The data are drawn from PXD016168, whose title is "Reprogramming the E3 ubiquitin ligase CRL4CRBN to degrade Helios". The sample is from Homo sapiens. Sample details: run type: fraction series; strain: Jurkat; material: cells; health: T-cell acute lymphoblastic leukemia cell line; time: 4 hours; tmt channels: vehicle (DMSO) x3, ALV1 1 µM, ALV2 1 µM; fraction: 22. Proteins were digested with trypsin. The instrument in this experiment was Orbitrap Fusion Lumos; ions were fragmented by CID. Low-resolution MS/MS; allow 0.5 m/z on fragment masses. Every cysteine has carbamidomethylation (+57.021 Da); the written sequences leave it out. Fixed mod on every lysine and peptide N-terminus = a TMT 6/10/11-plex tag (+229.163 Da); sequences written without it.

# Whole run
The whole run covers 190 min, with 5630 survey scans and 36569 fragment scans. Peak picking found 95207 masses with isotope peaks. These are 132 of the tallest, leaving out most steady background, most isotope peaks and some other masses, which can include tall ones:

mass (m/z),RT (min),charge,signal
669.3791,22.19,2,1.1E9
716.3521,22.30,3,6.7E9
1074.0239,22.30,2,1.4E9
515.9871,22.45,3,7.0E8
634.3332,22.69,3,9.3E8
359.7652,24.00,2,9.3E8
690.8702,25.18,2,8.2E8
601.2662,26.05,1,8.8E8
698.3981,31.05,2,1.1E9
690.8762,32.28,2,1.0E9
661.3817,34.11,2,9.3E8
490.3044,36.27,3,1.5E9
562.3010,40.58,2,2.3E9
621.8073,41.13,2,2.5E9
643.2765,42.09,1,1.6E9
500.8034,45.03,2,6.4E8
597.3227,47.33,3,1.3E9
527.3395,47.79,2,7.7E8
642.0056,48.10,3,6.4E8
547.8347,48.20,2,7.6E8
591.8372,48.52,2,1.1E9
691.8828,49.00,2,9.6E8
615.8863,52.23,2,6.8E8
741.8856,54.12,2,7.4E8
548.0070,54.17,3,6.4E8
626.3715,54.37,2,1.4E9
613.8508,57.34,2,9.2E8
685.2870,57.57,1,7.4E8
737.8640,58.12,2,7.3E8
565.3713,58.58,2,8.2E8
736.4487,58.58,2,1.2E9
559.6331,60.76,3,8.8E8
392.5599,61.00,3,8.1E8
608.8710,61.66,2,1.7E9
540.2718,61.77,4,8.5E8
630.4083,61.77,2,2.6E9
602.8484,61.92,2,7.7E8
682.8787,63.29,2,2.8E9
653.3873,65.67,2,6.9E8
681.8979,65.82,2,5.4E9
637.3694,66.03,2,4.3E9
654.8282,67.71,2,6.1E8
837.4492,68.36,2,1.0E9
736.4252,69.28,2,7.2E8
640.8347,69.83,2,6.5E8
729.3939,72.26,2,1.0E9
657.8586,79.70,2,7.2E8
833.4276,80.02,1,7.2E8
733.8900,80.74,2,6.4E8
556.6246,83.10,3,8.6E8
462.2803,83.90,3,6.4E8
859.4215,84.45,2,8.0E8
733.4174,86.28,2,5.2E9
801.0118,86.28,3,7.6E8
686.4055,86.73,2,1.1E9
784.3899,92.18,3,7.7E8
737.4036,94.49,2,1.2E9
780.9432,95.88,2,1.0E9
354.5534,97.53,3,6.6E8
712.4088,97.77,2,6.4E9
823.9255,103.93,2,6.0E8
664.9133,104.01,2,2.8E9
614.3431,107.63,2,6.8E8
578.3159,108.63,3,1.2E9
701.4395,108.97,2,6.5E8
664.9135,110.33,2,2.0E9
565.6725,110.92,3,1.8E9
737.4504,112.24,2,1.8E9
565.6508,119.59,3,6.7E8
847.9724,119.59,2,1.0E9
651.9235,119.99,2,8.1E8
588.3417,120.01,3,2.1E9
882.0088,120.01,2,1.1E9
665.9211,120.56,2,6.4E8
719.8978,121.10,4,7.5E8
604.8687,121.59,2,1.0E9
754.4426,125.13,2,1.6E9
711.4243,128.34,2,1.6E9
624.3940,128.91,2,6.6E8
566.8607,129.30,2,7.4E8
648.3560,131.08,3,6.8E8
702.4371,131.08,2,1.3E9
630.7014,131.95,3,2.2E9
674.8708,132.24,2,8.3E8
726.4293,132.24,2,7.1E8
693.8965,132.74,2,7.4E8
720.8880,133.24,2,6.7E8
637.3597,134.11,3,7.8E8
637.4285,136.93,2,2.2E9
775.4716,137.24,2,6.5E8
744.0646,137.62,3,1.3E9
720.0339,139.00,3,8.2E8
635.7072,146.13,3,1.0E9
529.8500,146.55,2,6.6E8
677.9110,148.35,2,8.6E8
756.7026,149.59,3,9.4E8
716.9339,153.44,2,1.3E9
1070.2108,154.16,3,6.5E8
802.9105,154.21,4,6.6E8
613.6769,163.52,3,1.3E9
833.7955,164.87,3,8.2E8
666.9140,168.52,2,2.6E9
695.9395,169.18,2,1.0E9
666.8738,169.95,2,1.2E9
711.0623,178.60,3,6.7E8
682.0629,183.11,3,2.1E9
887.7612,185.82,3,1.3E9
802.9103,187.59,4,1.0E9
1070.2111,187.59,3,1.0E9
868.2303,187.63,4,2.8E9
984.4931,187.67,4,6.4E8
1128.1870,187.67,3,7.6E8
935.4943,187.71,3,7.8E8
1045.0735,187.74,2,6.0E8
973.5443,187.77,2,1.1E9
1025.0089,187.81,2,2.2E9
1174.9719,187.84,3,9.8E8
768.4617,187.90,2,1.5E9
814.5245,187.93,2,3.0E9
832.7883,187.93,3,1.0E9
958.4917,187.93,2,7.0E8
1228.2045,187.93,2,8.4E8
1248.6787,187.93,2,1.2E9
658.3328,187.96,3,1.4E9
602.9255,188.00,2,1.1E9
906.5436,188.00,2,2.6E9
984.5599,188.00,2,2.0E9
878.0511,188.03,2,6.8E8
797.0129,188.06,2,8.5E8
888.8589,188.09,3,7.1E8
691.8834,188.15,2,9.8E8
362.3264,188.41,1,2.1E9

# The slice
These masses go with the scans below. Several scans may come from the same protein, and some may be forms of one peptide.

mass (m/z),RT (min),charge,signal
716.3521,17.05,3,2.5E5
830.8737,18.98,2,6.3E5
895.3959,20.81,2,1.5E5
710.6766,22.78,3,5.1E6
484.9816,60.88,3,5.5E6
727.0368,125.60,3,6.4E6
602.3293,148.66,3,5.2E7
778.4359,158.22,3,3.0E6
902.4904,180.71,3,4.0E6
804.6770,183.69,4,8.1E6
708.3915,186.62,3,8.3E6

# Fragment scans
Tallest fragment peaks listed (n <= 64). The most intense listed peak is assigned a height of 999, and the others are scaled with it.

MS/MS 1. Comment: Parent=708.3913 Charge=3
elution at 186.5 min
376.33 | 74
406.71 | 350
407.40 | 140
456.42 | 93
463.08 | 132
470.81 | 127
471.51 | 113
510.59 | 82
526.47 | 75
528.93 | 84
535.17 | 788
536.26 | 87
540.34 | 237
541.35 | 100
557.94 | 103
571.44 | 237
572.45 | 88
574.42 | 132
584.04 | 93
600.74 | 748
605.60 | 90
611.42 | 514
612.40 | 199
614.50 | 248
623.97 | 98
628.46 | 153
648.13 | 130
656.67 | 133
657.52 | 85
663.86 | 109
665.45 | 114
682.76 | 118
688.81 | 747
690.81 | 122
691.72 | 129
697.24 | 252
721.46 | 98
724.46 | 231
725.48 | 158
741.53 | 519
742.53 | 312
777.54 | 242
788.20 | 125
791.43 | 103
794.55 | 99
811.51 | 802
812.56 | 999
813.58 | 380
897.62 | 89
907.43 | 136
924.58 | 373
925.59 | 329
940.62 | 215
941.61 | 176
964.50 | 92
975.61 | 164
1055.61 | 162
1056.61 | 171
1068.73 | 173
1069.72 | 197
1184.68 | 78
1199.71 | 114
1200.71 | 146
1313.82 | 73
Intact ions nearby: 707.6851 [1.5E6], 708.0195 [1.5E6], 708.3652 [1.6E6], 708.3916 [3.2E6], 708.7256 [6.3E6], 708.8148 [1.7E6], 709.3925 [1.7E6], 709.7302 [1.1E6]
Candidates, best first:
1) LLN[Deamidated]GLAQQMISLANNHR (firm)
Protein: DNA repair protein RAD51 homolog 3 (RAD51C, O43502)
Identified fragments: {"540.34": "y4", "611.42": "y5", "724.46": "y6", "811.51": "y7", "924.58": "y8", "463.08": "y8 2+", "1055.61": "y9", "656.67": "y11 2+", "456.42": "b2", "571.44": "b3", "628.46": "b4", "741.53": "b5", "812.56": "b6", "940.62": "b7", "1068.73": "b8", "535.17": "b8 2+", "1199.71": "b9", "600.74": "b9 2+", "897.62": "b15-H2O 2+", "648.13": "b10-H2O 2+ or y11-NH3 2+", "794.55": "b6-H2O or y7-NH3", "541.35": "y4 isotope", "572.45": "b3 isotope", "612.40": "y5 isotope", "742.53": "b5 isotope", "813.58": "b6 isotope"}

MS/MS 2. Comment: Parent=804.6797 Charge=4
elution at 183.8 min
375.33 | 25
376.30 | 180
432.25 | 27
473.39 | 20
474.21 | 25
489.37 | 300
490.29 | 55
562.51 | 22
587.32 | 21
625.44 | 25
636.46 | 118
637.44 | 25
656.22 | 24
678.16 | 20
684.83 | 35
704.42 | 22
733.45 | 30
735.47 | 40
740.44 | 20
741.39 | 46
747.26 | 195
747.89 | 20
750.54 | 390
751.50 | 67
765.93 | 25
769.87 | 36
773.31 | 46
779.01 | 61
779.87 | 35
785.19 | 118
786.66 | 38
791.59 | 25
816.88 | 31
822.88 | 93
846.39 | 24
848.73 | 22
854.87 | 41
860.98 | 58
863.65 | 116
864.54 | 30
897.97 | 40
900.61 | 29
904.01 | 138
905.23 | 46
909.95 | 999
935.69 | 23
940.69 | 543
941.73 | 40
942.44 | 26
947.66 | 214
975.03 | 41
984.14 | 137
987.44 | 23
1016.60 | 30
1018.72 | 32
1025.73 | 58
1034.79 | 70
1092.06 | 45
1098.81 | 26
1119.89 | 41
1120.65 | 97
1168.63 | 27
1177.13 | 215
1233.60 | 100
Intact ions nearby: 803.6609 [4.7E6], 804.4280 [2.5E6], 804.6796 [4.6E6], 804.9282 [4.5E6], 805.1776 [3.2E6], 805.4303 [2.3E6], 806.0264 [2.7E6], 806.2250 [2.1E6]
Candidates, best first:
1) IEPELDGSAQVTSHDASTNGLINFIK at M+1 (good)
Protein: Glucose-6-phosphate isomerase (GPI, P06744)
Identified fragments: {"376.30": "y1", "489.37": "y2", "636.46": "y3", "750.54": "y4", "863.65": "y5", "779.01": "b13 2+", "940.69": "b16 2+", "984.14": "b17 2+", "1233.60": "b22 2+", "733.45": "y4-NH3", "490.29": "y2 isotope", "637.44": "y3 isotope", "751.50": "y4 isotope"}

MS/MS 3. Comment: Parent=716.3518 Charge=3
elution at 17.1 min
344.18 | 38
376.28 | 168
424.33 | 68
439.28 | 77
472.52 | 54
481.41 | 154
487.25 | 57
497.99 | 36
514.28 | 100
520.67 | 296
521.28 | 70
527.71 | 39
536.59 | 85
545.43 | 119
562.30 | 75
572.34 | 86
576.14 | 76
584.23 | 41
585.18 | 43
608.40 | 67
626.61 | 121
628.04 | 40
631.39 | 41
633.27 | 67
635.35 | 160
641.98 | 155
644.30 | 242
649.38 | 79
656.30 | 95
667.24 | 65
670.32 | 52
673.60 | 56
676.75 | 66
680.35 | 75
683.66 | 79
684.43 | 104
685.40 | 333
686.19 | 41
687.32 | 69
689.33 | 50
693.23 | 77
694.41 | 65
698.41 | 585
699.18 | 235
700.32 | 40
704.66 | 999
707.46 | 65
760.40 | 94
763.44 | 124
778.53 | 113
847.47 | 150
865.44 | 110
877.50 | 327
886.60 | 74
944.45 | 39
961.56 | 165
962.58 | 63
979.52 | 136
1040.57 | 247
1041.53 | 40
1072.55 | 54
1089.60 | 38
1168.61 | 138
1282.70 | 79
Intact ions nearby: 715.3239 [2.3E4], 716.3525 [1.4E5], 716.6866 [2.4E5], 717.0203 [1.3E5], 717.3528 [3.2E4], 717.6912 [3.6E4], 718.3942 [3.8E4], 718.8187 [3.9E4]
Candidates, best first:
1) NYQQNYQNSESGEK (firm)
Protein: Y-box-binding protein 1 (YBX1, P67809)
Identified fragments: {"376.28": "y1", "562.30": "y3", "649.38": "y4", "778.53": "y5", "865.44": "y6", "979.52": "y7", "344.18": "b1", "635.35": "b3", "763.44": "b4", "877.50": "b5", "1040.57": "b6", "1168.61": "b7", "1282.70": "b8", "641.98": "b8 2+", "685.40": "b9 2+", "886.60": "b13 2+", "487.25": "y2-H2O", "631.39": "y4-H2O", "760.40": "y5-H2O", "847.47": "y6-H2O", "961.56": "y7-H2O", "481.41": "y7-H2O 2+", "1089.60": "y8-H2O", "545.43": "y8-H2O 2+ or y3-NH3", "962.58": "y7-H2O isotope", "1041.53": "b6 isotope"}

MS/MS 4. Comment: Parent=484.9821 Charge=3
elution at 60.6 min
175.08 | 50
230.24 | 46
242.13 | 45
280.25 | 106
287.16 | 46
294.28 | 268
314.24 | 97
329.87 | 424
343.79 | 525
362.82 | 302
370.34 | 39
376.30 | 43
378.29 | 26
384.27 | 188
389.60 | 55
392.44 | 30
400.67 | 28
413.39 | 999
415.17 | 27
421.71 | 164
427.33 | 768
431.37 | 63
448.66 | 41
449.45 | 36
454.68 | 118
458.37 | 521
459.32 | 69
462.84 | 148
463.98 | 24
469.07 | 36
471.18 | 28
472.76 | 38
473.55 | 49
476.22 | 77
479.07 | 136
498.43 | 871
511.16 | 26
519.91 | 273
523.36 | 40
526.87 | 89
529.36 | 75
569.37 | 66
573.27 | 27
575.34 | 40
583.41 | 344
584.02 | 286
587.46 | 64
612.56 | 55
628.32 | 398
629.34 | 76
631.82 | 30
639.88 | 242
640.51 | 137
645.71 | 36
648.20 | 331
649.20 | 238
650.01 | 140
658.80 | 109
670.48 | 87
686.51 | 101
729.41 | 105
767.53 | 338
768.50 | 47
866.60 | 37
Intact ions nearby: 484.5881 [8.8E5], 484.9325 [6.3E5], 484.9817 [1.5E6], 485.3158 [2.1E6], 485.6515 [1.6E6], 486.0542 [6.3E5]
Candidates, best first:
1) KVPPDGLLR (firm)
Protein: Lysine-specific demethylase 2B (KDM2B, Q8NHM5)
Identified fragments: {"175.08": "y1", "458.37": "y4", "573.27": "y5", "287.16": "y5 2+", "670.48": "y6", "767.53": "y7", "866.60": "y8", "587.46": "b1", "294.28": "b1 2+", "686.51": "b2", "343.79": "b2 2+", "498.43": "b5 2+", "526.87": "b6 2+", "583.41": "b7 2+", "639.88": "b8 2+", "384.27": "y7 2+ or y3-NH3", "479.07": "parent-H2O 3+", "459.32": "y4 isotope", "768.50": "y7 isotope"}

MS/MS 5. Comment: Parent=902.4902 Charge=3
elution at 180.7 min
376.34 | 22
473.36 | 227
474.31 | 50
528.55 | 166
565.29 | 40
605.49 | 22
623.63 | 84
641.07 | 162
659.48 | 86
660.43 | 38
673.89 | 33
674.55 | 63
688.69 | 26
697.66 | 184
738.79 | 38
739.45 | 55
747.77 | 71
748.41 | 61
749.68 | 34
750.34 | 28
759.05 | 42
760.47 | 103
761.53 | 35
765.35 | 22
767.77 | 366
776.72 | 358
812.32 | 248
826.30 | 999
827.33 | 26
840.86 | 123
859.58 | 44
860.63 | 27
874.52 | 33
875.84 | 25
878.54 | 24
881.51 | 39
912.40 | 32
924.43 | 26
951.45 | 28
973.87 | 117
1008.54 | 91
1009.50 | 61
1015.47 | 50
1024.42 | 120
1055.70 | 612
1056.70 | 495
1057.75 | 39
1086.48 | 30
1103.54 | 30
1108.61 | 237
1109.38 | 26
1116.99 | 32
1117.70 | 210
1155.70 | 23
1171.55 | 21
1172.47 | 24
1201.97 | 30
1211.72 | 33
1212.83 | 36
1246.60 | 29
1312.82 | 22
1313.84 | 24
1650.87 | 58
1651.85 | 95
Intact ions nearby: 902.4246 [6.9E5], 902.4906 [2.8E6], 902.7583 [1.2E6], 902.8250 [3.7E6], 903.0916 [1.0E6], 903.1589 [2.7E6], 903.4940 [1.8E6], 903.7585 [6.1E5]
Candidates, best first:
1) EHADDDPSLAITGVPVVTWPK (firm)
Protein: Lysine-specific demethylase 2B (KDM2B, Q8NHM5)
Identified fragments: {"376.34": "y1", "473.36": "y2", "659.48": "y3", "760.47": "y4", "859.58": "y5", "1055.70": "y7", "528.55": "y7 2+", "1211.72": "y9", "1312.82": "y10", "912.40": "b6", "1009.50": "b7", "605.49": "b9 2+", "641.07": "b10 2+", "697.66": "b11 2+", "776.72": "b13 2+", "1650.87": "b14", "826.30": "b14 2+", "874.52": "b15 2+", "973.87": "b17 2+", "1024.42": "b18 2+", "474.31": "y2 isotope", "660.43": "y3 isotope", "761.53": "y4 isotope", "860.63": "y5 isotope", "1056.70": "y7 isotope"}

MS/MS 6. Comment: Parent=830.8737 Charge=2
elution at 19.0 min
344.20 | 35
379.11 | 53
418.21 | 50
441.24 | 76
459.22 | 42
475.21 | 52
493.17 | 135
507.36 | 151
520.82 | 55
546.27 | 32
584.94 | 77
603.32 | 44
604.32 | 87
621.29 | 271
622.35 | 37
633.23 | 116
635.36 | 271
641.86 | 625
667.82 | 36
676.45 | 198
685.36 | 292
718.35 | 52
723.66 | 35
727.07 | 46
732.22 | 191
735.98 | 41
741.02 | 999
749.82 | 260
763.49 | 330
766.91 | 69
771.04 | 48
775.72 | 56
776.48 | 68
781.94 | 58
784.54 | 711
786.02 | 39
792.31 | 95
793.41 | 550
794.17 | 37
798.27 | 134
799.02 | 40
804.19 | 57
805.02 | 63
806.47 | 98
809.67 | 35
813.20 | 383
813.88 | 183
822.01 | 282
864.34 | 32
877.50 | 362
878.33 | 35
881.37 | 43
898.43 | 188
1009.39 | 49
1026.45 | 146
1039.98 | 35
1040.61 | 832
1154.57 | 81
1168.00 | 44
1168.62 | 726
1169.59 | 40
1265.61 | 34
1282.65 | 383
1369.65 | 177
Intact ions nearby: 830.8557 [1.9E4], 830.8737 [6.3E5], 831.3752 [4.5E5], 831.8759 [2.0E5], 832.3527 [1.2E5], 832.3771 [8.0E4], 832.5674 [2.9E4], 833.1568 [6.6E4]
Relative to scan 3, the neutral mass is about 486.30 Da lighter. Recurring here: scan 3's b1, b3, b4, b5, b6, b7 and b8. Moved by the same mass: scan 3's y6 to 379.11 (y4 here), y7 to 493.17 (y5 here).
Candidates, best first:
1) NYQQNYQNSESG (firm)
Protein: Y-box-binding protein 1 (YBX1, P67809)
Identified fragments: {"379.11": "y4", "493.17": "y5", "621.29": "y6", "784.54": "y7", "898.43": "y8", "1026.45": "y9", "1154.57": "y10", "344.20": "b1", "507.36": "b2", "635.36": "b3", "763.49": "b4", "877.50": "b5", "1040.61": "b6", "1168.62": "b7", "1282.65": "b8", "1369.65": "b9", "475.21": "y5-H2O", "603.32": "y6-H2O", "604.32": "y6-NH3", "881.37": "y8-NH3", "1009.39": "y9-NH3", "1265.61": "b8-NH3", "822.01": "parent-H2O 2+", "622.35": "y6 isotope", "878.33": "b5 isotope", "1169.59": "b7 isotope"}

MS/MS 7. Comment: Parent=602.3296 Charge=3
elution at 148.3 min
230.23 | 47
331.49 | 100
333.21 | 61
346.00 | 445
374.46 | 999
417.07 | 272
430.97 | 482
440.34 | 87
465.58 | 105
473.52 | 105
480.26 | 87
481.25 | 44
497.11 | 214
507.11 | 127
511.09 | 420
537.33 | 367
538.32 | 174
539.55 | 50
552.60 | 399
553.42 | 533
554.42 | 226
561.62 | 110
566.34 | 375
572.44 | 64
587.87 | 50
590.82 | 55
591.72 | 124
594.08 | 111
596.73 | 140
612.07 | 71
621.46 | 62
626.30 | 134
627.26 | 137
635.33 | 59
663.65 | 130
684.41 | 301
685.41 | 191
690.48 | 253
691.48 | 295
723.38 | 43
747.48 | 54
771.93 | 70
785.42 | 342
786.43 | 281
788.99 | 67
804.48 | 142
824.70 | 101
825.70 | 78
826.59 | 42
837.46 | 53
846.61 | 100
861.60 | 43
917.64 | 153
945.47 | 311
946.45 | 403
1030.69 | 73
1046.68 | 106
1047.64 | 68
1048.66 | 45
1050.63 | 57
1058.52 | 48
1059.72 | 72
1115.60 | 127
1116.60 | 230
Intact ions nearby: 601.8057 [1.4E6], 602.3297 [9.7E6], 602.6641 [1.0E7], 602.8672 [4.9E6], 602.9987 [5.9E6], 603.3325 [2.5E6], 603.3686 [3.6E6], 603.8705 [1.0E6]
Candidates, best first:
1) PILHGLCTFGFSAR (firm)
Protein: Peroxisomal multifunctional enzyme type 2 (HSD17B4, P51659)
Identified fragments: {"333.21": "y3", "480.26": "y4", "537.33": "y5", "684.41": "y6", "785.42": "y7", "945.47": "y8", "473.52": "y8 2+", "1058.52": "y9", "1115.60": "y10", "627.26": "y11 2+", "440.34": "b2", "553.42": "b3", "690.48": "b4", "346.00": "b4 2+", "747.48": "b5", "374.46": "b5 2+", "430.97": "b6 2+", "511.09": "b7 2+", "561.62": "b8 2+", "663.65": "b10 2+", "552.60": "b8-H2O 2+", "596.73": "parent-H2O 3+", "538.32": "y5 isotope", "554.42": "b3 isotope"}

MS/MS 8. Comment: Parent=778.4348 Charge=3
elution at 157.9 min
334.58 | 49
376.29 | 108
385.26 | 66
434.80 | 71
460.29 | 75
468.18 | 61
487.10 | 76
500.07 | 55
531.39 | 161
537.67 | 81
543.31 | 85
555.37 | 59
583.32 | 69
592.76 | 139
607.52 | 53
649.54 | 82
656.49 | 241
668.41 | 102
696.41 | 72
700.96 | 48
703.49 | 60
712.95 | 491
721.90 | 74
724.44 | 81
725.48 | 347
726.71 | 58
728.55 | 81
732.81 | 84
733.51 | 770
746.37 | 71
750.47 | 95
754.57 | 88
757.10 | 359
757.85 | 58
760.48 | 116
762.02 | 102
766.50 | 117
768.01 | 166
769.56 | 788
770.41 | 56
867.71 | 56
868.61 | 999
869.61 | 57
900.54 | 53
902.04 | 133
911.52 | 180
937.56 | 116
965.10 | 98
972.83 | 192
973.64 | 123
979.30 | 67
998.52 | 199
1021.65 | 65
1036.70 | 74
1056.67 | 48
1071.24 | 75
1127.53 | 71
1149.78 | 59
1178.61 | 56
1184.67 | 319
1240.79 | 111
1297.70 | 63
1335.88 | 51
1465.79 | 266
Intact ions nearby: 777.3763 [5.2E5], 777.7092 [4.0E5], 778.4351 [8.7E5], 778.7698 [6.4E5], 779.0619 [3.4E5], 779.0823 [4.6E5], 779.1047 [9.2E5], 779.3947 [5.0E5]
Candidates, best first:
1) NQALLVPALGESWGHAATIR (firm)
Protein: DNA repair protein RAD51 homolog 3 (RAD51C, O43502)
Identified fragments: {"460.29": "y4", "531.39": "y5", "668.41": "y6", "725.48": "y7", "911.52": "y8", "998.52": "y9", "1127.53": "y10", "1184.67": "y11", "592.76": "y11 2+", "1297.70": "y12", "649.54": "y12 2+", "1465.79": "y14", "733.51": "y14 2+", "543.31": "b3", "656.49": "b4", "769.56": "b5", "868.61": "b6", "1036.70": "b8", "1149.78": "b9", "1335.88": "b11", "902.04": "b15 2+", "937.56": "b16 2+", "555.37": "y10-H2O 2+", "724.44": "y14-H2O 2+", "1071.24": "b19-H2O 2+", "770.41": "b5 isotope", "869.61": "b6 isotope"}

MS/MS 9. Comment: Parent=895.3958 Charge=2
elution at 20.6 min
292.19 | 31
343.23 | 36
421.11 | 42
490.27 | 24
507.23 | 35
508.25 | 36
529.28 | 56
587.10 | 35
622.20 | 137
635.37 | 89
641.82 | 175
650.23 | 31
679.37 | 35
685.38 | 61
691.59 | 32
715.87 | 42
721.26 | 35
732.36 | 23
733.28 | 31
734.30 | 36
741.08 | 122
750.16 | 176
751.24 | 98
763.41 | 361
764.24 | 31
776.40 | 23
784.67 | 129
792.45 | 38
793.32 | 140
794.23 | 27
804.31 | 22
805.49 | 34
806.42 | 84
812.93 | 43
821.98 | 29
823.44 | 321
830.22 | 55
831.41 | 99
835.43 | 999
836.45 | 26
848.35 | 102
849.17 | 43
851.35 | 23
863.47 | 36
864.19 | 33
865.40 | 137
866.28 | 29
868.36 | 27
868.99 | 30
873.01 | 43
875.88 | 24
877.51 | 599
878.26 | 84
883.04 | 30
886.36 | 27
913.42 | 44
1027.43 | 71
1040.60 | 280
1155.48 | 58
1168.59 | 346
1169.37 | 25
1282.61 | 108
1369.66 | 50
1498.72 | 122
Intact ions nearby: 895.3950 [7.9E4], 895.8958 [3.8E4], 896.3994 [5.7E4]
Against scan 6, the neutral mass is about 129.04 Da heavier. The peaks in common include that scan's b2, b3, b4, b5, b6, b7, b8 and b9. Moved by the same mass: that scan's y4 to 508.25 (y5 here), y5 to 622.20 (y6 here), y6 to 750.16 (y7 here), y7 to 913.42 (y8 here), y8 to 1027.43 (y9 here).
Candidates, best first:
1) NYQQNYQNSESGE (firm)
Protein: Y-box-binding protein 1 (YBX1, P67809)
Identified fragments: {"292.19": "y3", "421.11": "y4", "508.25": "y5", "622.20": "y6", "750.16": "y7", "913.42": "y8", "1027.43": "y9", "1155.48": "y10", "507.23": "b2", "635.37": "b3", "763.41": "b4", "877.51": "b5", "1040.60": "b6", "1168.59": "b7", "1282.61": "b8", "1369.66": "b9", "1498.72": "b10", "732.36": "y7-H2O", "733.28": "y7-NH3", "751.24": "y7 isotope", "764.24": "b4 isotope"}

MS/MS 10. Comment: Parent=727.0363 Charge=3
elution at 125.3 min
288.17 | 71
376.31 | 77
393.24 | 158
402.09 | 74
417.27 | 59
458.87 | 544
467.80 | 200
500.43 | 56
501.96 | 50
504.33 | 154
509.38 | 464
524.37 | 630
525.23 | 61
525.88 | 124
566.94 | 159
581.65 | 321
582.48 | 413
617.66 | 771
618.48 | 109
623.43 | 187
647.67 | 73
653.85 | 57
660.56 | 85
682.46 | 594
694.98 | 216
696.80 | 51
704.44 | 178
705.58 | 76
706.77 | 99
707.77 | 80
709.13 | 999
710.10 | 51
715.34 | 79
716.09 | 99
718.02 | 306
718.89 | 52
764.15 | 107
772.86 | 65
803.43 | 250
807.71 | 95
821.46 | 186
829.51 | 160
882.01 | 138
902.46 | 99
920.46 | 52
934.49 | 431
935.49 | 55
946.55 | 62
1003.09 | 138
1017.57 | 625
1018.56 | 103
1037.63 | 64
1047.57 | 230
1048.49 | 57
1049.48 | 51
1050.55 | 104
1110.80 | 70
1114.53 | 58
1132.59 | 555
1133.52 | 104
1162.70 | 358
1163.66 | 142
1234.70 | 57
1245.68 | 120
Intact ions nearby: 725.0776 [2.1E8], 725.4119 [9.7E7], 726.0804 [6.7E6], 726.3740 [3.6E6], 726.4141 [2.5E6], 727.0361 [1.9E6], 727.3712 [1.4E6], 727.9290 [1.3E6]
Candidates, best first:
1) GSGDTSSLIDPDTSLSELR (firm)
Protein: Leucine-rich repeat flightless-interacting protein 2 (LRRFIP2, Q9Y608)
Identified fragments: {"288.17": "y2", "417.27": "y3", "504.33": "y4", "704.44": "y6", "920.46": "y8", "1017.57": "y9", "509.38": "y9 2+", "1132.59": "y10", "566.94": "y10 2+", "1245.68": "y11", "623.43": "y11 2+", "821.46": "b7", "934.49": "b8", "467.80": "b8 2+", "1047.57": "b9", "524.37": "b9 2+", "1162.70": "b10", "581.65": "b10 2+", "882.01": "b16 2+", "946.55": "b17 2+", "1003.09": "b18 2+", "902.46": "y8-H2O", "500.43": "y9-H2O 2+", "803.43": "b7-H2O", "829.51": "b15-H2O 2+", "705.58": "y6 isotope", "935.49": "b8 isotope", "1018.56": "y9 isotope", "1048.49": "b9 isotope", "1133.52": "y10 isotope", "1163.66": "b10 isotope"}

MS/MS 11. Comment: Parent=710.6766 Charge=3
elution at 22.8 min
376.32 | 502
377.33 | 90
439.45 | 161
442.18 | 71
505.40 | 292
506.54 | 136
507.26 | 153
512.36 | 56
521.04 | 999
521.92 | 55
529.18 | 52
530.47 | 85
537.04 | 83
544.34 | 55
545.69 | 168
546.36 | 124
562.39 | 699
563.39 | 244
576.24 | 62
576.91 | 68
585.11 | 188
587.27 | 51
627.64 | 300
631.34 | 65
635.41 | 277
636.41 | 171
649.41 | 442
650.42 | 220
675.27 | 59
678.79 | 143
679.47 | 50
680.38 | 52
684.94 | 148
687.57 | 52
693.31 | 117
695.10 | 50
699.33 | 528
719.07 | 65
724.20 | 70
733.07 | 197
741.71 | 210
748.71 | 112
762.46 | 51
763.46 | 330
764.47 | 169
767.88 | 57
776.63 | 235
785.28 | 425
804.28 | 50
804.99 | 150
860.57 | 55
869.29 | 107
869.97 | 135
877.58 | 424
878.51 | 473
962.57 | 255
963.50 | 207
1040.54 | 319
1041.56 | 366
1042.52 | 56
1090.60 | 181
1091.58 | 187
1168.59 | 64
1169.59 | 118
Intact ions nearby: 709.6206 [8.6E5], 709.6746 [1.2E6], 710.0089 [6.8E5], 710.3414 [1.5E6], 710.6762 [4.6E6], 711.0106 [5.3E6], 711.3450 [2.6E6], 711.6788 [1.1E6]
Against scan 3, the neutral mass is about 17.03 Da lighter. Recurring here: scan 3's b3, b4, b5, b6, b7, y1, y3 and y4. Shifted by that mass: that scan's y7 to 962.57.
Candidates, best first:
1) NYQQNYQN[Ammonia-loss]SESGEK (fair)
Protein: Y-box-binding protein 1 (YBX1, P67809), if the peptide is right
Identified fragments: {"376.32": "y1", "505.40": "y2", "562.39": "y3", "649.41": "y4", "962.57": "y7", "1090.60": "y8", "545.69": "y8 2+", "627.64": "y9 2+", "748.71": "y11 2+", "507.26": "b2", "635.41": "b3", "763.46": "b4", "877.58": "b5", "439.45": "b5 2+", "1040.54": "b6", "521.04": "b6 2+", "1168.59": "b7", "585.11": "b7 2+", "741.71": "b10 2+", "785.28": "b11 2+", "544.34": "y3-H2O", "631.34": "y4-H2O", "860.57": "b5-NH3", "377.33": "y1 isotope", "563.39": "y3 isotope", "650.42": "y4 isotope", "764.47": "b4 isotope"}

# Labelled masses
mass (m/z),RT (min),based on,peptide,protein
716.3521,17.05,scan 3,NYQQNYQNSESGEK,YBX1
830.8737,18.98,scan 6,NYQQNYQNSESG,YBX1
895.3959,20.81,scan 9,NYQQNYQNSESGE,YBX1
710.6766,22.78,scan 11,NYQQNYQN[Ammonia-loss]SESGEK (uncertain),"YBX1, if the peptide is right"
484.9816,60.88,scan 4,KVPPDGLLR,KDM2B
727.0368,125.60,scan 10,GSGDTSSLIDPDTSLSELR,LRRFIP2
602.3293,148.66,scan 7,PILHGLCTFGFSAR,HSD17B4
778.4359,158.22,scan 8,NQALLVPALGESWGHAATIR,RAD51C
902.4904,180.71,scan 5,EHADDDPSLAITGVPVVTWPK,KDM2B
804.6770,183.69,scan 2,IEPELDGSAQVTSHDASTNGLINFIK at M+1,GPI
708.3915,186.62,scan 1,LLN[Deamidated]GLAQQMISLANNHR,RAD51C

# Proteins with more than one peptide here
- Scans 1 and 8: 2 peptides of DNA repair protein RAD51 homolog 3 (RAD51C, O43502). These scans cover residues 261-277 and 293-312 of its 376 residues.
- Scans 3, 6 and 9: 3 peptides of Y-box-binding protein 1 (YBX1, P67809). These scans cover residues 157-170 of its 324 residues. Scan 11 may belong here too.
- Scans 4 and 5: 2 peptides of Lysine-specific demethylase 2B (KDM2B, Q8NHM5). These scans cover residues 554-574 and 784-792 of its 1336 residues.